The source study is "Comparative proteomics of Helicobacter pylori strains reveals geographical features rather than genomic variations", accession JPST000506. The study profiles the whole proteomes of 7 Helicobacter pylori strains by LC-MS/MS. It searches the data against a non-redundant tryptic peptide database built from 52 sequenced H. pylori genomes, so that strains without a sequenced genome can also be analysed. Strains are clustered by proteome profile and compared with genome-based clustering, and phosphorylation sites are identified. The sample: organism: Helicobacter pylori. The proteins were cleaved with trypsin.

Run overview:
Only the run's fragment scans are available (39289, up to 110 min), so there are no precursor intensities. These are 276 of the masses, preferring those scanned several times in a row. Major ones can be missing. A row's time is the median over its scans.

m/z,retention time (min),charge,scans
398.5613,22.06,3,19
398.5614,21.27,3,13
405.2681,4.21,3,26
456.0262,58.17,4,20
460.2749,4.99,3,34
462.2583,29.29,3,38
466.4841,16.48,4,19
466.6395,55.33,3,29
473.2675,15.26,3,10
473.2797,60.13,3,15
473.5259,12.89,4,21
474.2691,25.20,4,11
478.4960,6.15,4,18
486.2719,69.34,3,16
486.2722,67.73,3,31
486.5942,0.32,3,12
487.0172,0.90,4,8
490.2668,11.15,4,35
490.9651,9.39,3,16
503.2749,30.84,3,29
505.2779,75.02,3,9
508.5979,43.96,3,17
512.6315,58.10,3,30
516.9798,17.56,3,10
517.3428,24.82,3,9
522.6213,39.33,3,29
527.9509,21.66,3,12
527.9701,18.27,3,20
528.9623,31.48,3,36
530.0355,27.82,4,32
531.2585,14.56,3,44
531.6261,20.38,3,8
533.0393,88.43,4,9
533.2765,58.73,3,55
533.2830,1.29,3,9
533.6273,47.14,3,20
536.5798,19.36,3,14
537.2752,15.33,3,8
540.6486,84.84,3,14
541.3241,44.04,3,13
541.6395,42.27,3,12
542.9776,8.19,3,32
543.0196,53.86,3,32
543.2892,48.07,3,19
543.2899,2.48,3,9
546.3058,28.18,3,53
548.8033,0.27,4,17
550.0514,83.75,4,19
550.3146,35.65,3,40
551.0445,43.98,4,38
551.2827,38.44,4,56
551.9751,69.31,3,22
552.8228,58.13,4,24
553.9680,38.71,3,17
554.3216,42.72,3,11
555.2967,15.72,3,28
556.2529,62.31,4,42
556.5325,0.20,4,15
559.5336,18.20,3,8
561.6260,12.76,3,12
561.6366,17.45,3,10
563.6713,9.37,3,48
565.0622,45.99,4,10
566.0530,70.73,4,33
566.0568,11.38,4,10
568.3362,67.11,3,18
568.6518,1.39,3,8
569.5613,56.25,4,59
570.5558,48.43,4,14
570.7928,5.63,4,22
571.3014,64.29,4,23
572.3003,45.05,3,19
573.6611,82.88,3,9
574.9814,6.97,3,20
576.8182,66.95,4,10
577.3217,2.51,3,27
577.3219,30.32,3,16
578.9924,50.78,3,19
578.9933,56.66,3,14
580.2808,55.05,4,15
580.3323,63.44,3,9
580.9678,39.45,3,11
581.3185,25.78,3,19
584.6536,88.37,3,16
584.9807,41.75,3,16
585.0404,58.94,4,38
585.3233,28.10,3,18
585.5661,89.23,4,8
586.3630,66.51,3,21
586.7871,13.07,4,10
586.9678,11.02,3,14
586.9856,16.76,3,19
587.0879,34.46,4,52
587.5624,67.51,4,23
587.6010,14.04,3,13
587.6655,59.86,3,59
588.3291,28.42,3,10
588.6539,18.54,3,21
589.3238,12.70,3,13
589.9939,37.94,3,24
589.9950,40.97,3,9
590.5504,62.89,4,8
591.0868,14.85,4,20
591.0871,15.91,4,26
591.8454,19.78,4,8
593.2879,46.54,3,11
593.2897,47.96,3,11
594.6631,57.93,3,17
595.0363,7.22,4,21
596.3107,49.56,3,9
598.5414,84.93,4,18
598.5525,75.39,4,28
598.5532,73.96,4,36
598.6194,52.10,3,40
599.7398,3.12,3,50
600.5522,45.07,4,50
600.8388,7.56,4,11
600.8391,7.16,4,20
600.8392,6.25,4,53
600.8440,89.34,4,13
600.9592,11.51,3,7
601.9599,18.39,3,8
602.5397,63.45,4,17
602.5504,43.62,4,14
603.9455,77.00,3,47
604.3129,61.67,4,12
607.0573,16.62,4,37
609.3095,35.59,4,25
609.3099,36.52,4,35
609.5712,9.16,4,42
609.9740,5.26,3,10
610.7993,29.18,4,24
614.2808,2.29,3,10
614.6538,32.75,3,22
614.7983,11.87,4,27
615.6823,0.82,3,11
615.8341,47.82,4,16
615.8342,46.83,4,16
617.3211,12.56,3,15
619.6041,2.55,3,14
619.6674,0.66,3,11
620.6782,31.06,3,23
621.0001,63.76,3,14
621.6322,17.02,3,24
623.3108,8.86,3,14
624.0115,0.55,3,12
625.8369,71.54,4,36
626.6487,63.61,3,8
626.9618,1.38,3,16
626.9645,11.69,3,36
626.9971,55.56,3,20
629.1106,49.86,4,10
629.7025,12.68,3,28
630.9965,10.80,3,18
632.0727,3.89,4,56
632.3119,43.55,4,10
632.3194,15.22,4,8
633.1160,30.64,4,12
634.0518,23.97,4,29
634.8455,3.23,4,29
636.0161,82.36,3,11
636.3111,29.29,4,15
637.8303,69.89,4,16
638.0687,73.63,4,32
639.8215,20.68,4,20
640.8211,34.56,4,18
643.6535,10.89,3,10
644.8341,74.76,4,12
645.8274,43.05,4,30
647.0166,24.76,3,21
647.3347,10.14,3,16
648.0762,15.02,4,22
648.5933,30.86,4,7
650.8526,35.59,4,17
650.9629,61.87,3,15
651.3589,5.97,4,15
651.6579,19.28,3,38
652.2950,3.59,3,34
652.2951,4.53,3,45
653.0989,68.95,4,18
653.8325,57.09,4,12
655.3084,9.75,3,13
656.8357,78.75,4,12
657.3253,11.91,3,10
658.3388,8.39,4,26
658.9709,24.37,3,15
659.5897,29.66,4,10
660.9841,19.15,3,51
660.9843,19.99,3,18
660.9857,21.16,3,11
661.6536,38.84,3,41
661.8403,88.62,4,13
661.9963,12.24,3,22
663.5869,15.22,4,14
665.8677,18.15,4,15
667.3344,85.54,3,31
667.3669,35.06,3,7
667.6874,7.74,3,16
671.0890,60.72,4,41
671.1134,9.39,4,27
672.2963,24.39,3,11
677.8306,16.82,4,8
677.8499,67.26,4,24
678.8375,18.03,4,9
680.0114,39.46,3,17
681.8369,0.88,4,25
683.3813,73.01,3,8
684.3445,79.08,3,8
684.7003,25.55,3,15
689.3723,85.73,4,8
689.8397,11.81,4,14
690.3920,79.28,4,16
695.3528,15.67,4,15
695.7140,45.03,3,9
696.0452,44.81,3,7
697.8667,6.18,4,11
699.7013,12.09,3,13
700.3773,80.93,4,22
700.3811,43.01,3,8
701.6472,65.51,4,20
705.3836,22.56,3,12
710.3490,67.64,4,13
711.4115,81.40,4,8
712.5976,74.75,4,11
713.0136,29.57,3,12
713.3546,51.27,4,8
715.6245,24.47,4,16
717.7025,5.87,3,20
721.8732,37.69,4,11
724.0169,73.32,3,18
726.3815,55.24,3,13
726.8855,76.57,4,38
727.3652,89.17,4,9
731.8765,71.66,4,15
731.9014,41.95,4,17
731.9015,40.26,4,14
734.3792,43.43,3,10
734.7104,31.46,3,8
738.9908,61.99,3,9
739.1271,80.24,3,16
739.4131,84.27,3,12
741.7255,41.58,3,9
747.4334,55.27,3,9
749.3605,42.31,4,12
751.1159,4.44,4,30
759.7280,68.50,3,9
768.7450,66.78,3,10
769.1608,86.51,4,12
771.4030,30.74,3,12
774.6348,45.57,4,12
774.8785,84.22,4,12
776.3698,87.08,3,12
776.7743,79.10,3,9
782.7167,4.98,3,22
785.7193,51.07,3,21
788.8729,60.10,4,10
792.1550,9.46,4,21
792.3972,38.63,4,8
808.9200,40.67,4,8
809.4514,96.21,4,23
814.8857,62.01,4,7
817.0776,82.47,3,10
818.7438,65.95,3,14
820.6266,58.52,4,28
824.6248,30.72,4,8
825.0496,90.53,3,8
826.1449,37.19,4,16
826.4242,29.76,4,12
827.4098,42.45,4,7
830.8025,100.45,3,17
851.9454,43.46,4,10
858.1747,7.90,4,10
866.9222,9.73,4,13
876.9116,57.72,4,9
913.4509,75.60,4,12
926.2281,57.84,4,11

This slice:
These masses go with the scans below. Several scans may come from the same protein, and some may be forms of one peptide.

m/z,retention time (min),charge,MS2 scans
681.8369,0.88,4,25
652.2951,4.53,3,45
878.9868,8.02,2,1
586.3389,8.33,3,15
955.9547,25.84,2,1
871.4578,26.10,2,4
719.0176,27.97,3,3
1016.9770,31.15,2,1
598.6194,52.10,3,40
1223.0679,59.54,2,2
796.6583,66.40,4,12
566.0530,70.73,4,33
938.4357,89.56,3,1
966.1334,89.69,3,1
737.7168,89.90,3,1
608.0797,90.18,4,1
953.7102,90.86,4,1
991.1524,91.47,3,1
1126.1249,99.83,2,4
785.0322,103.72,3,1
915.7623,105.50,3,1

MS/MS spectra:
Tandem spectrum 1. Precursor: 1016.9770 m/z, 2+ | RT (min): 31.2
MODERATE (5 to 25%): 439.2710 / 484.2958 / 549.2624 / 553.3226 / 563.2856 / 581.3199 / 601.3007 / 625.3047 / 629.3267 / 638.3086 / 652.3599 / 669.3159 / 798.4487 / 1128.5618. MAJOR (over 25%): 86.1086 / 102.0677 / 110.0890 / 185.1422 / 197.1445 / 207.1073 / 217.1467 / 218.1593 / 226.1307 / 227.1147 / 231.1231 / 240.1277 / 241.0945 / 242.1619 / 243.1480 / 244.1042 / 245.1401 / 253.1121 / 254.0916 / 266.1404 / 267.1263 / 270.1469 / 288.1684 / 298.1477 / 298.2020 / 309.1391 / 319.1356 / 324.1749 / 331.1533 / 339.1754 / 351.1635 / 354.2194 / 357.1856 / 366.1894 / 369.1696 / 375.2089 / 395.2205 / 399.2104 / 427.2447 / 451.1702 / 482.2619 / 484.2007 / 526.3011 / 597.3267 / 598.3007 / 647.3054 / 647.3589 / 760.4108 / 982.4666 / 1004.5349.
Suggested sequence: unidentified

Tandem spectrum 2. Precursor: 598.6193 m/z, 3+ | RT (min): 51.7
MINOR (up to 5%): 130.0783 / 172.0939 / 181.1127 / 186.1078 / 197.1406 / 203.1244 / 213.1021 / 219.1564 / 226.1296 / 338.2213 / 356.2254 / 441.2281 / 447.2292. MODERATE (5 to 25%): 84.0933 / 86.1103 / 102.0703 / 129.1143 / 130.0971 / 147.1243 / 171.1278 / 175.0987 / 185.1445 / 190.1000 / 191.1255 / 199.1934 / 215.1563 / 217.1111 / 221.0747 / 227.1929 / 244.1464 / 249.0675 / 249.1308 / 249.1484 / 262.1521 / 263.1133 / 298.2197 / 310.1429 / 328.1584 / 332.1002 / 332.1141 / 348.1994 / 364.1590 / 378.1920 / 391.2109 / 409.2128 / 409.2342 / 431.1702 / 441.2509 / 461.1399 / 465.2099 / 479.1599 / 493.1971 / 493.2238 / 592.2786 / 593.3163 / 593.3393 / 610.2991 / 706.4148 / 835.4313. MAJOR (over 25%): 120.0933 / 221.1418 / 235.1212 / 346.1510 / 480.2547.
Suggested sequence: FSIPYTEYSIAPYDK
Estimated probability: 60%
Also possible: something else (40%)
Source protein: NH(3)-dependent NAD(+) synthetase (nadE, A0AAW8XD34), if the peptide is right
Labelled peaks:
- y(3)++, 213.10
- b(3), 348.20
- y(5), 593.32

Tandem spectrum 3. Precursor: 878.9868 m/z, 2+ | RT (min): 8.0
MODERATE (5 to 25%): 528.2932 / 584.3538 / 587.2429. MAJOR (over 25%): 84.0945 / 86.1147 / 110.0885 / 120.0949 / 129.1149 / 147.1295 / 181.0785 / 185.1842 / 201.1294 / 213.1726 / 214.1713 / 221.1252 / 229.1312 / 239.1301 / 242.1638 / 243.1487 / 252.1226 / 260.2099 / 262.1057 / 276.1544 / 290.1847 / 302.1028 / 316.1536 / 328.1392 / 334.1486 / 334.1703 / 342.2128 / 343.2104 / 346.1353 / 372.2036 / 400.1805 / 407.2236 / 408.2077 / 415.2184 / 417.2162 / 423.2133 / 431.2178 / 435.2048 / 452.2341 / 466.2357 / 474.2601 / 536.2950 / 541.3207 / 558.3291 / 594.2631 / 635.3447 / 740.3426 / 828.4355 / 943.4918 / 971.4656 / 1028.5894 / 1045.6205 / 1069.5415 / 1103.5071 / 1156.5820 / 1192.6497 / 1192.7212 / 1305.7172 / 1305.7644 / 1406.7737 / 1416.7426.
Suggested sequence: VNHTIFQFLVNVGIR
Estimated probability: 90%
Source protein: Outer membrane protein (EGM89_04190, A0AB74KR16)
Labelled peaks:
- Imm-R, 129.11
- b(3)-NH3, 334.15
- b(4)-NH3, 435.20
- b(4), 452.23
- y(5)-NH3, 541.32
- y(5), 558.33
- y(9)-NH3, 1028.59
- y(9), 1045.62
- y(10), 1192.65
- y(11), 1305.76
- y(12), 1406.77

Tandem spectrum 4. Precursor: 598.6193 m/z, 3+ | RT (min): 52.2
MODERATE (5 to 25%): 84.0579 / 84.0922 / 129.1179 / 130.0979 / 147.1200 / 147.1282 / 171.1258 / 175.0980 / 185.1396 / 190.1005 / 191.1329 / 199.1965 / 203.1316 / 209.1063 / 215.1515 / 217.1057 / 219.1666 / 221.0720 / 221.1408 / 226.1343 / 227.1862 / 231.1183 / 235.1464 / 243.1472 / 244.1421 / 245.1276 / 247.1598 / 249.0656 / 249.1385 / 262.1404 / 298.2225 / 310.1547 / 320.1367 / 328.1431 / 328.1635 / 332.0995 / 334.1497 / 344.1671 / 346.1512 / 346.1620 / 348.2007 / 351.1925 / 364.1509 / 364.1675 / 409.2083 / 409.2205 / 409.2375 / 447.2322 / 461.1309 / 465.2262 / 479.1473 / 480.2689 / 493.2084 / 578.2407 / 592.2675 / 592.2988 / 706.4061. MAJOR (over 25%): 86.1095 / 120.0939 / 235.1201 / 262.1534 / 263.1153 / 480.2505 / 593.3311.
Suggested sequence: FSIPYTEYSIAPYDK
Estimated probability: 55%
Also possible: something else (45%)
Source protein: NH(3)-dependent NAD(+) synthetase (nadE, A0AAW8XD34), if the peptide is right
Labelled peaks:
- b(2)-H2O, 217.11
- y(2), 262.14
- b(3), 348.20

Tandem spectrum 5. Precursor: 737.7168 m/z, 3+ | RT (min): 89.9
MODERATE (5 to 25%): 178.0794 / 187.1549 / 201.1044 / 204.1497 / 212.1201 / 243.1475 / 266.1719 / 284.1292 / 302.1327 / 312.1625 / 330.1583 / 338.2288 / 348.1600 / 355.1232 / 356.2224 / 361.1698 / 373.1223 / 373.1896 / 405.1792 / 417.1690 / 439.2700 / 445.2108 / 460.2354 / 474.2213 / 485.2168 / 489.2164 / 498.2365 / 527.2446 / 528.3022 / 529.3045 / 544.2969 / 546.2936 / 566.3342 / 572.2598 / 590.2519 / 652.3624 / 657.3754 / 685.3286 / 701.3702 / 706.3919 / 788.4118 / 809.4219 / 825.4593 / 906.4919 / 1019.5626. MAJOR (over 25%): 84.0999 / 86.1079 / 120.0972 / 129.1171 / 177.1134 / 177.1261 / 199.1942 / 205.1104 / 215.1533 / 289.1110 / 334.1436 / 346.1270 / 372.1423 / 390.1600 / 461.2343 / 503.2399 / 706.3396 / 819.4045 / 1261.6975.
Suggested sequence: GFEAMSTLIELLSLC[+57.0215]QTLKG
Estimated probability: 90%
Source protein: 6,7-dimethyl-8-ribityllumazine synthase (ribH, A0A6F8EW73)
Labelled peaks:
- b(3), 334.14
- b(4), 405.18
- y(5)-NH3, 529.30
- y(8), 906.49
- y(9), 1019.56
- y(11), 1261.70

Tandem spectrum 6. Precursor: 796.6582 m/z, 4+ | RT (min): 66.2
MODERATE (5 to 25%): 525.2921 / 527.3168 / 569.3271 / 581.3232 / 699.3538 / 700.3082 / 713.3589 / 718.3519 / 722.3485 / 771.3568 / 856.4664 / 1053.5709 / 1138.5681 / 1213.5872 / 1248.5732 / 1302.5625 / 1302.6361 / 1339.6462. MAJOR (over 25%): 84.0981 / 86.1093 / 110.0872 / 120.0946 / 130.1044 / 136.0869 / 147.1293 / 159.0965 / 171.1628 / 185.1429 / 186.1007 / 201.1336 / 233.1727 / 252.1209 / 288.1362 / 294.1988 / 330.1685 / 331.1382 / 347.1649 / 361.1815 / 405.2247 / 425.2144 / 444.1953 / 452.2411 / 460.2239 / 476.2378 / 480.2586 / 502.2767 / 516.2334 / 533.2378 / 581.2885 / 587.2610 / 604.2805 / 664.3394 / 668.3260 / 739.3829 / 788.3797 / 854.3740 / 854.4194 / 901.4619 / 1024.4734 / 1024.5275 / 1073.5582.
Suggested sequence: AIGPYSQAIATNDLVFVSGQLGIDATTGEFK
Estimated probability: 60%
Also possible: something else (40%)
Source protein: a variant or close relative of RidA family protein (F7218_04450, A0A0L0PCU3), if the peptide is right
Labelled peaks:
- y(3)-H2O, 405.22
- y(4), 480.26
- b(5), 502.28
- y(5), 581.29
- y(6)-H2O, 664.34
- b(7)-H2O, 699.35
- b(7)-NH3, 700.31
- b(8)-NH3, 771.36
- b(8), 788.38
- b(9), 901.46
- b(11), 1073.56
- b(13), 1302.64

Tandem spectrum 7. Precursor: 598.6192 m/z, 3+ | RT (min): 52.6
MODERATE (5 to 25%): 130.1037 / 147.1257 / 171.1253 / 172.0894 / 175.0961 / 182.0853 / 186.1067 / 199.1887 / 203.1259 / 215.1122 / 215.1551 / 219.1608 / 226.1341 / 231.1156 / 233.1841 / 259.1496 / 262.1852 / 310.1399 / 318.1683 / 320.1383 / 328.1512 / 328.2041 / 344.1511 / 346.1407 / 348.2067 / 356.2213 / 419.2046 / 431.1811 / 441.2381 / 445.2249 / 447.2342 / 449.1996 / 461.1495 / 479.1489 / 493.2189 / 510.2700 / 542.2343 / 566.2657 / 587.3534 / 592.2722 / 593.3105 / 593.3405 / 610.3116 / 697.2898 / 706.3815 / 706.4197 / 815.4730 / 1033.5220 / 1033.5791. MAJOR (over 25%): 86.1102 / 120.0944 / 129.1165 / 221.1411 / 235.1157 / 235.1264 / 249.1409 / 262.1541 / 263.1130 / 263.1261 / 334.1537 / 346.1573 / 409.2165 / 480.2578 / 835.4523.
Suggested sequence: FSIPYTEYSIAPYDK
Estimated probability: 60%
Also possible: something else (40%)
Source protein: NH(3)-dependent NAD(+) synthetase (nadE, A0AAW8XD34), if the peptide is right
Labelled peaks:
- b(2), 235.12
- y(5), 593.31
- y(6), 706.38

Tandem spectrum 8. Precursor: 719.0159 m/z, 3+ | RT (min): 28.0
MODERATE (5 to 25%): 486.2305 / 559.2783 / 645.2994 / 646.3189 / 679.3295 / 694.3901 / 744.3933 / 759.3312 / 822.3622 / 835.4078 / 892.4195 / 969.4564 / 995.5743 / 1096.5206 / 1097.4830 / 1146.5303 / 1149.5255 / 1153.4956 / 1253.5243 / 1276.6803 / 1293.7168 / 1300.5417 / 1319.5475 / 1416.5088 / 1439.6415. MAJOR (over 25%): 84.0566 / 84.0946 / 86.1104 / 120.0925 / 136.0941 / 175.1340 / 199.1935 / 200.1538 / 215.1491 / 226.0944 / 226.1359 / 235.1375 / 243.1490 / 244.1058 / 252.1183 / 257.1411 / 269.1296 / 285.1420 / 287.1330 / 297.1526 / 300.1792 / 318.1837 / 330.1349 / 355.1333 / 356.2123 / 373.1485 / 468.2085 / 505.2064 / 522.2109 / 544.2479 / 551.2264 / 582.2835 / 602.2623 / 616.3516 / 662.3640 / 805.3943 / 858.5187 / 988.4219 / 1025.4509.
Suggested sequence: none found

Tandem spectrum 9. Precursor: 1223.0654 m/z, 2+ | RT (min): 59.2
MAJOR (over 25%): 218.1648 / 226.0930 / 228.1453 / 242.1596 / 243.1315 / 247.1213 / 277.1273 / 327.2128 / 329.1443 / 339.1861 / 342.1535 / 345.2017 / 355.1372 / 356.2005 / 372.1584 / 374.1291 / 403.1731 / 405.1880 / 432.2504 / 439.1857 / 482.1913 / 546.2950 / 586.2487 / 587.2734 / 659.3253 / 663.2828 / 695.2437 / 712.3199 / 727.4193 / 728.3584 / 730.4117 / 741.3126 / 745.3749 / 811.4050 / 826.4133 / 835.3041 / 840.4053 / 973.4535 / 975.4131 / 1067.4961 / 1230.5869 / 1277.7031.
Suggested sequence: EFLQNLVNEQYQM[+15.9949]FVNDVAK
Estimated probability: 90%
Source protein: a variant or close relative of Endopeptidase IV (BB406_07345, A0AAE5U800)
Labelled peaks:
- b(2), 277.13
- y(4), 432.25
- y(5), 546.30
- b(6)-NH3, 728.36
- b(6), 745.37
- b(7)-H2O, 826.41
- y(9), 1067.50
- y(10), 1230.59

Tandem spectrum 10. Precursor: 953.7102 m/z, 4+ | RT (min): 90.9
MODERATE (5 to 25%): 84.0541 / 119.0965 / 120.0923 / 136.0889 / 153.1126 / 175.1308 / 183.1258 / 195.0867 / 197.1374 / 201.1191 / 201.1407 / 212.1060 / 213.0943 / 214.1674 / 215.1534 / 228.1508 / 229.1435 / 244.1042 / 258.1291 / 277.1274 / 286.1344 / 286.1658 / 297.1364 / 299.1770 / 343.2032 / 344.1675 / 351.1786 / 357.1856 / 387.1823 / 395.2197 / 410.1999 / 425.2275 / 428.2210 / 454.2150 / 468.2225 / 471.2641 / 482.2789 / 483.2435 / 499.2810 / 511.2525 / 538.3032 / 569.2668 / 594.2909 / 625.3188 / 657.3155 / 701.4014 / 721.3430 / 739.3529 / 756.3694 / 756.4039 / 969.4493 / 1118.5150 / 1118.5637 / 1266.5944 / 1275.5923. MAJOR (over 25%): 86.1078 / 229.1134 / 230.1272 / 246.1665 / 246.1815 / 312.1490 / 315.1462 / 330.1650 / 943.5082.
Suggested sequence: TQLQDAVPMTLGQEFETYALM[+15.9949]VDRDIEQVLDAR
Estimated probability: 35%
Also possible: TQLQDAVPM[+15.9949]TLGQEFETYALMVDRDIEQVLDAR (25%); something else (40%)
Too few site-determining ions to place the modification firmly.
Source protein: Aspartate ammonia-lyase (aspA, P56149), if the peptide is right
Labelled peaks for the leading candidate:
- b(2)-H2O, 212.11
- b(2)-NH3, 213.09
- y(2)-H2O, 228.15
- y(2), 246.17
- b(3), 343.20
- y(3)-NH3, 344.17
- b(4), 471.26
- b(5)-NH3, 569.27
- b(6), 657.32
- y(6), 701.40
- b(7)-NH3, 739.35
- b(7), 756.40
- y(8), 943.51

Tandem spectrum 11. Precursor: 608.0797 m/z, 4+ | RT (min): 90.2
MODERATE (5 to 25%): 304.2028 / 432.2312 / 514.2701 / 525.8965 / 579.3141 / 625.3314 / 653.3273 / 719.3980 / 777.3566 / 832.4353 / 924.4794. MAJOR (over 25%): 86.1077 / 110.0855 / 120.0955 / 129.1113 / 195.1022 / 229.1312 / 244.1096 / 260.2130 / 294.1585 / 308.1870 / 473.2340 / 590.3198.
Suggested sequence: GHLAEVLGFVENIFALETNDLK
Estimated probability: 60%
Also possible: something else (40%)
Source protein: a variant or close relative of Glutamyl-tRNA(Gln) amidotransferase subunit C (gatC, O25626), if the peptide is right
Labelled peaks:
- y(5), 590.32
- b(12)-NH3++, 625.33
- y(7), 832.44
- b(9), 924.48

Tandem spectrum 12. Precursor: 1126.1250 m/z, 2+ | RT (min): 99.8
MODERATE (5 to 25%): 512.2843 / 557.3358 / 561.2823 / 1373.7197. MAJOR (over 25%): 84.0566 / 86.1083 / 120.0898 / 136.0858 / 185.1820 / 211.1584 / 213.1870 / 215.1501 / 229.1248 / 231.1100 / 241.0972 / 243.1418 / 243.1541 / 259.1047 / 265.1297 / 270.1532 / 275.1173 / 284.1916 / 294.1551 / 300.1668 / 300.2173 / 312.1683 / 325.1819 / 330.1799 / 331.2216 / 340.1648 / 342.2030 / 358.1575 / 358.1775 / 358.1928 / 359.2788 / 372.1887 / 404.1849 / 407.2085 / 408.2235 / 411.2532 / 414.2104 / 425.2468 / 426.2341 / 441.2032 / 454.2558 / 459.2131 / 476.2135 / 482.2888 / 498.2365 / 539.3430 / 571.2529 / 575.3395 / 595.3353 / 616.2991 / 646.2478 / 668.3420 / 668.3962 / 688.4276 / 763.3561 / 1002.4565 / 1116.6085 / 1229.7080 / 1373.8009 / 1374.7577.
Suggested sequence: not identified

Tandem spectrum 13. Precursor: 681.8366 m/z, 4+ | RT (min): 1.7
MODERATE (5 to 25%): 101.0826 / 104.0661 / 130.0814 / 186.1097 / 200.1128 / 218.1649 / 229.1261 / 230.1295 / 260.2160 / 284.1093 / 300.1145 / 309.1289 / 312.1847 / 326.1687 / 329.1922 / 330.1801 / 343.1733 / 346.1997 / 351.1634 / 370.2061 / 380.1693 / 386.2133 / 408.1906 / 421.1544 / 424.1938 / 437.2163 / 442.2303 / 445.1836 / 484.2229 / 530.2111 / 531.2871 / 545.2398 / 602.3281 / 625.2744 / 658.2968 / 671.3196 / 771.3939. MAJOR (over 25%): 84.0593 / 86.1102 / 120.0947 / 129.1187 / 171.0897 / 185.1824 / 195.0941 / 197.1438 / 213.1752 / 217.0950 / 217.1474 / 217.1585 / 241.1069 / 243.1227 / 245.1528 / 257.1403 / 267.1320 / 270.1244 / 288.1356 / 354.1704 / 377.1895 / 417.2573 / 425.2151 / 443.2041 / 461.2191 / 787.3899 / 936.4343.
Suggested sequence: none found

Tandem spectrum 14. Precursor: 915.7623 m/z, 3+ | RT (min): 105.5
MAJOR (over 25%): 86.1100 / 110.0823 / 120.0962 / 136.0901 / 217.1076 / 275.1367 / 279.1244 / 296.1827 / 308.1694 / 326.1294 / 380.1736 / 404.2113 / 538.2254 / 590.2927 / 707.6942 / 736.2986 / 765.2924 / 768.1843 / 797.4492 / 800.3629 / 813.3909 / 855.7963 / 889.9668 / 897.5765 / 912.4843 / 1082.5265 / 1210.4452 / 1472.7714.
Suggested sequence: unidentified

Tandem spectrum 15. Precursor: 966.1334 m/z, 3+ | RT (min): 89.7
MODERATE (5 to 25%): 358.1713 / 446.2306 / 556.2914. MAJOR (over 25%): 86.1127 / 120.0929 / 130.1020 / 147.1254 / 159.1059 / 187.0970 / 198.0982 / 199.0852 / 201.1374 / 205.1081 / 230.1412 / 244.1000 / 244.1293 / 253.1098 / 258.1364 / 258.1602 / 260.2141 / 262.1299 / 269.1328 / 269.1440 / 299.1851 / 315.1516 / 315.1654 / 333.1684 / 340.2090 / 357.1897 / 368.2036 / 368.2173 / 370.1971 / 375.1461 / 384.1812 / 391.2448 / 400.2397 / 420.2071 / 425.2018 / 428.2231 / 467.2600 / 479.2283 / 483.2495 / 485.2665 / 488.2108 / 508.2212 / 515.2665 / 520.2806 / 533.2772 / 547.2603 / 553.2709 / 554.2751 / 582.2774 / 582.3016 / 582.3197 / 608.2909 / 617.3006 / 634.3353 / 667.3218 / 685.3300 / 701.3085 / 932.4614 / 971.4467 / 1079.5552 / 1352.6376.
Suggested sequence: AWGLSSTPGNVMDIFGPSFNAINEMIK
Estimated probability: 90%
Source protein: Outer membrane protein (C2842_01180, A0A246LT61)
Labelled peaks:
- b(3), 315.15
- y(3), 391.24
- a(4), 400.24
- b(4), 428.22
- b(5), 515.27
- y(4), 520.28
- y(5)-NH3, 617.30
- y(5), 634.34
- b(7)-H2O, 685.33
- y(8), 932.46
- b(10), 971.45
- y(9), 1079.56

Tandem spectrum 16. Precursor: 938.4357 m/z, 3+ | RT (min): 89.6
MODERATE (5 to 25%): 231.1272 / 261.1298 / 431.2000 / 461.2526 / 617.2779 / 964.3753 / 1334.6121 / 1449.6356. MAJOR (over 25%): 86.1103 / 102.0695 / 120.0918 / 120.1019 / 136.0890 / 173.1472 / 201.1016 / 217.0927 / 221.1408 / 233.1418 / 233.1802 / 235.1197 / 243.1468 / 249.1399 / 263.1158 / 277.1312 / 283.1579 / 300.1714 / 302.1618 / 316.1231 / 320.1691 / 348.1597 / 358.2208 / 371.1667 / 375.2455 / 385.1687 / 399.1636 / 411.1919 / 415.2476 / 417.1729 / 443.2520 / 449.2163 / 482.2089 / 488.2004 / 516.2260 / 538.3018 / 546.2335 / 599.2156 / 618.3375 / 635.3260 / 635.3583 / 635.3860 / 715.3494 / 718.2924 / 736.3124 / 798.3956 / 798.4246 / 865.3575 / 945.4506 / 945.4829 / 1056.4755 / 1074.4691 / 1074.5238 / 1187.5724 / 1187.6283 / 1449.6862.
Suggested sequence: TFAETDAEVSEAIDFLEFYPYSLR
Estimated probability: 99%
Source protein: a variant or close relative of L-glutamate gamma-semialdehyde dehydrogenase (A0A6F8ESG6)
Labelled peaks:
- y(2)-NH3++, 136.09
- y(4)-NH3++, 261.13
- b(3)-H2O, 302.16
- b(3), 320.17
- internal-FAE, 348.16
- y(3)-NH3, 358.22
- y(3), 375.25
- b(4)-H2O, 431.20
- b(4), 449.22
- y(4), 538.30
- y(5)-NH3, 618.34
- y(5), 635.36
- b(7)-H2O, 718.29
- b(7), 736.31
- y(6), 798.42
- b(8), 865.36
- y(7), 945.48
- y(8)-H2O, 1056.48
- y(8), 1074.52
- y(9), 1187.63
- y(11), 1449.69

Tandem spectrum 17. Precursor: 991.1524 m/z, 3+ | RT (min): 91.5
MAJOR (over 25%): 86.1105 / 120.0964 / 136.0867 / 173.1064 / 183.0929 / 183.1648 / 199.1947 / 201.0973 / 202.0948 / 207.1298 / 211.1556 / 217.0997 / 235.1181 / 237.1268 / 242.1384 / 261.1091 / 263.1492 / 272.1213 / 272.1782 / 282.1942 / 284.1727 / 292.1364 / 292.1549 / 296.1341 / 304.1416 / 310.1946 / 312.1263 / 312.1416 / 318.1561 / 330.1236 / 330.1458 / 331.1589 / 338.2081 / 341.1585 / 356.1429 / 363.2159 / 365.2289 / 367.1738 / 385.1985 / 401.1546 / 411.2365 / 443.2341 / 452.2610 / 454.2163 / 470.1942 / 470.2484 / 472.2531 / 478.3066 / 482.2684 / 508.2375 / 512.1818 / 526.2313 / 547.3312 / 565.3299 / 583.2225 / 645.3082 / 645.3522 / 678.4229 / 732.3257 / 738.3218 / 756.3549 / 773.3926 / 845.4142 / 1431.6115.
Suggested sequence: EAEMSAILPLATSIIFNSFYQYATYK
Estimated probability: 90%
Source protein: Carboxynorspermidine/carboxyspermidine decarboxylase (BB451_00485, A0AB73SFN7)
Labelled peaks:
- b(3)-H2O, 312.13
- b(3), 330.12
- y(3), 411.24
- y(4), 482.27
- y(5), 645.31
- b(7), 732.33
- y(6)-NH3, 756.35
- y(6), 773.39
- b(8), 845.41
- y(11), 1431.61

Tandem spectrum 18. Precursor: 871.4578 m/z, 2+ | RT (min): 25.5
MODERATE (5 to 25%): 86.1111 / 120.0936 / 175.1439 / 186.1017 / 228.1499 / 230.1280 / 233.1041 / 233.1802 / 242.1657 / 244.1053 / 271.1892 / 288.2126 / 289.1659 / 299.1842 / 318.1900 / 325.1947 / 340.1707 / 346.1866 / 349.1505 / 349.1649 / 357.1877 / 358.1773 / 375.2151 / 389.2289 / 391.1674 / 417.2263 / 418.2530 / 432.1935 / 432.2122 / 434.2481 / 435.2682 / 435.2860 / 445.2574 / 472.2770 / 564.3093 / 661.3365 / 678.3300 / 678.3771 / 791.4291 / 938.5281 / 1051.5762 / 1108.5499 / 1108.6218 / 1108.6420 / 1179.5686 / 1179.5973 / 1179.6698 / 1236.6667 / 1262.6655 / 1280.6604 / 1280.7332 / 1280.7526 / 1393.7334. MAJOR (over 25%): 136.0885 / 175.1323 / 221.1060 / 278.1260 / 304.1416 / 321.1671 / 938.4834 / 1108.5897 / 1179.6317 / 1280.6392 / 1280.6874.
Suggested sequence: YGGAITAGLFLNEFIR
Estimated probability: 99%
Source protein: Cytosol aminopeptidase (pepA, O25294)
Labelled peaks:
- y(2), 288.21
- b(4), 349.15
- y(3)-NH3, 418.25
- y(3), 435.27
- y(4), 564.31
- y(5)-NH3, 661.34
- y(5), 678.38
- y(6), 791.43
- y(7), 938.53
- y(8), 1051.58
- y(9), 1108.62
- y(10), 1179.67
- y(11)-H2O, 1262.67
- y(11), 1280.69
- y(12), 1393.73

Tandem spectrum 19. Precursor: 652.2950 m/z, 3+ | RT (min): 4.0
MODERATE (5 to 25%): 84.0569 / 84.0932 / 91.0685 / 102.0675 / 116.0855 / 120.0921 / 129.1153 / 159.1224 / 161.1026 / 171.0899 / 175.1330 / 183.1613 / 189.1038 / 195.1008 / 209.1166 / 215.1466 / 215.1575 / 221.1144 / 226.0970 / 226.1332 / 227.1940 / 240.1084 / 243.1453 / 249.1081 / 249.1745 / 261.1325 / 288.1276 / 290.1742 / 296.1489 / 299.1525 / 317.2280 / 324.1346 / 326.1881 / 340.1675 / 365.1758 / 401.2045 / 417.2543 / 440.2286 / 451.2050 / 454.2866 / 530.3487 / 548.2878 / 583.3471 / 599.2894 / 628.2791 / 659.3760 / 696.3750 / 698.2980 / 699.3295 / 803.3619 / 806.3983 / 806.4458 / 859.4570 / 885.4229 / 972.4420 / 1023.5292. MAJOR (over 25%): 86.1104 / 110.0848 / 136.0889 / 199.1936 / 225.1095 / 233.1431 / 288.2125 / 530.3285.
Suggested sequence: M[+15.9949]SDDELQNAFEELKNR
Estimated probability: 60%
Also possible: something else (40%)
Source protein: a variant or close relative of Protein translocase subunit SecA (secA, O25475), if the peptide is right
Labelled peaks:
- Imm-R, 129.12
- y(3), 417.25
- y(4), 530.35
- y(5), 659.38

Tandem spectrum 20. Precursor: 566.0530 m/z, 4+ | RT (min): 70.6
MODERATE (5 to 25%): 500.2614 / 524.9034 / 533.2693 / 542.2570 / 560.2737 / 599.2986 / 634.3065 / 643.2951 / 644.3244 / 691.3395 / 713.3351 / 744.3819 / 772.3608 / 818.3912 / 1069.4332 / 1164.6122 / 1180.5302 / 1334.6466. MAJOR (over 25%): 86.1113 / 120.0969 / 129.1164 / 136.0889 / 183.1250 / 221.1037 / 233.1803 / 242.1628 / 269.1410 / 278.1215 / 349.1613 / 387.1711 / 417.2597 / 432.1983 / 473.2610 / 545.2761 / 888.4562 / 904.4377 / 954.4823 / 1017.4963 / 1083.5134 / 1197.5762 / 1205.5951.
Suggested sequence: YGGAITAGLFLNEFIRDEFK
Estimated probability: 90%
Source protein: Cytosol aminopeptidase (pepA, O25294)
Labelled peaks:
- b(3), 278.12
- b(4), 349.16
- internal-FIR, 417.26
- y(8)-H2O++, 533.27
- y(8)++, 542.26
- b(6)-H2O, 545.28
- y(9)++, 599.30
- b(7), 634.31
- b(8), 691.34
- y(7), 954.48
- y(8), 1083.51
- y(9)-NH3, 1180.53
- y(9), 1197.58

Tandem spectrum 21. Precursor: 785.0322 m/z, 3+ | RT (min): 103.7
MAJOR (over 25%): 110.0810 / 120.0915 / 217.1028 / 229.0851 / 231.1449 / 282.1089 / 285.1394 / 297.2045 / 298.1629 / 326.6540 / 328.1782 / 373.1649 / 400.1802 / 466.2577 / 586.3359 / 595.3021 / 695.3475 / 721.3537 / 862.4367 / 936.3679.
Suggested sequence: no reliable match

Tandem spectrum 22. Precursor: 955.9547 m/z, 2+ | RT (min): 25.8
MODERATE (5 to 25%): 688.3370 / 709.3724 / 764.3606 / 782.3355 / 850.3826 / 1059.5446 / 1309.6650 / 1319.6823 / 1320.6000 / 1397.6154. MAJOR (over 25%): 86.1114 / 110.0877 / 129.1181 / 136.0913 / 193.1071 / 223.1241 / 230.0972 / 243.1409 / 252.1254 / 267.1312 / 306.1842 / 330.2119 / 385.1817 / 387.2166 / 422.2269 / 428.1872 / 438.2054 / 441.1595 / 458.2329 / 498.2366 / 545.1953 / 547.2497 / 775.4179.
Suggested sequence: no reliable match

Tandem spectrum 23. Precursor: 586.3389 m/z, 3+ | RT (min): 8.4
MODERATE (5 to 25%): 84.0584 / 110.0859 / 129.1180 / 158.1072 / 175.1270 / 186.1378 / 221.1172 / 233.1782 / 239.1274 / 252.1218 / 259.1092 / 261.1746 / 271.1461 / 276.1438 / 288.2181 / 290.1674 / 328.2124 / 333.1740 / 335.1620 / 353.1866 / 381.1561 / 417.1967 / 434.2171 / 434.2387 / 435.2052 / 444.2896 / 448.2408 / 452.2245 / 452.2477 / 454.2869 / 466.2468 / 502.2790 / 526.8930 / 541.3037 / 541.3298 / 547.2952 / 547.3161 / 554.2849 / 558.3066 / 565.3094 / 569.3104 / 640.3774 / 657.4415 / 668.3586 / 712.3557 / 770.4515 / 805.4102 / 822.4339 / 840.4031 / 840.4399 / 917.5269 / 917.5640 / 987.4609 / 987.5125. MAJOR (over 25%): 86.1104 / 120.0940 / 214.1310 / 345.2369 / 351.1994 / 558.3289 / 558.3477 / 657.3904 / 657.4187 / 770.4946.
Suggested sequence: VNHTIFQFLVNVGIR
Estimated probability: 99%
Source protein: Outer membrane protein (EGM89_04190, A0AB74KR16)
Labelled peaks:
- y(4)-NH3++, 214.13
- b(3)-H2O, 333.17
- y(3), 345.24
- b(4)-H2O, 434.22
- b(4)-NH3, 435.21
- y(4), 444.29
- b(4), 452.22
- internal-NHTI, 466.25
- y(5)-NH3, 541.30
- b(5)-H2O, 547.30
- y(5), 558.33
- b(5), 565.31
- y(6)-NH3, 640.38
- y(6), 657.39
- b(6), 712.36
- y(7), 770.49
- b(7)-H2O, 822.43
- b(7), 840.44
- y(8), 917.56
- b(8), 987.51

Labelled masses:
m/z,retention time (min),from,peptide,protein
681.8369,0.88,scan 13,no label,-
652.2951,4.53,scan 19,M[+15.9949]SDDELQNAFEELKNR (uncertain),"a variant or close relative of secA, if the peptide is right"
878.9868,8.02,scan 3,VNHTIFQFLVNVGIR,Outer membrane protein (A0AB74KR16)
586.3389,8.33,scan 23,VNHTIFQFLVNVGIR,Outer membrane protein (A0AB74KR16)
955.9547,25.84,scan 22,no label,-
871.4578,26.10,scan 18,YGGAITAGLFLNEFIR,pepA
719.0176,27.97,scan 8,no label,-
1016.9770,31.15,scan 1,no label,-
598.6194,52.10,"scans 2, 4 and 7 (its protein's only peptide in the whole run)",FSIPYTEYSIAPYDK (uncertain),"nadE, if the peptide is right (rests on one peptide)"
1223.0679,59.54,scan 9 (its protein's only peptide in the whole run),EFLQNLVNEQYQM[+15.9949]FVNDVAK,a variant or close relative of Endopeptidase IV (A0AAE5U800) (rests on one peptide)
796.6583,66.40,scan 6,AIGPYSQAIATNDLVFVSGQLGIDATTGEFK (uncertain),"a variant or close relative of RidA family protein (A0A0L0PCU3), if the peptide is right"
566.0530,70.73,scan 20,YGGAITAGLFLNEFIRDEFK,pepA
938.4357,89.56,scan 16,TFAETDAEVSEAIDFLEFYPYSLR,a variant or close relative of L-glutamate gamma-semialdehyde dehydrogenase (A0A6F8ESG6)
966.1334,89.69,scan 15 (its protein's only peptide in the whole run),AWGLSSTPGNVMDIFGPSFNAINEMIK,Outer membrane protein (A0A246LT61) (rests on one peptide)
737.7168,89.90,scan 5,GFEAMSTLIELLSLC[+57.0215]QTLKG,ribH
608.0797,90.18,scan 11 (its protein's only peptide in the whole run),GHLAEVLGFVENIFALETNDLK (uncertain),"a variant or close relative of gatC, if the peptide is right (rests on one peptide)"
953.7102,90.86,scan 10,TQLQDAVPMTLGQEFETYALM[+15.9949]VDRDIEQVLDAR (only a guess),"aspA, if the peptide is right"
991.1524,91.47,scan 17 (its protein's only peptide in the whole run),EAEMSAILPLATSIIFNSFYQYATYK,Carboxynorspermidine/carboxyspermidine decarboxylase (A0AB73SFN7) (rests on one peptide)
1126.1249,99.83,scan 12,no label,-
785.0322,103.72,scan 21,no label,-
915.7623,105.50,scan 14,no label,-

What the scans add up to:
- Scans 18 and 20: 2 peptides of Cytosol aminopeptidase (pepA, O25294). These scans cover residues 433-452 of its 496 residues.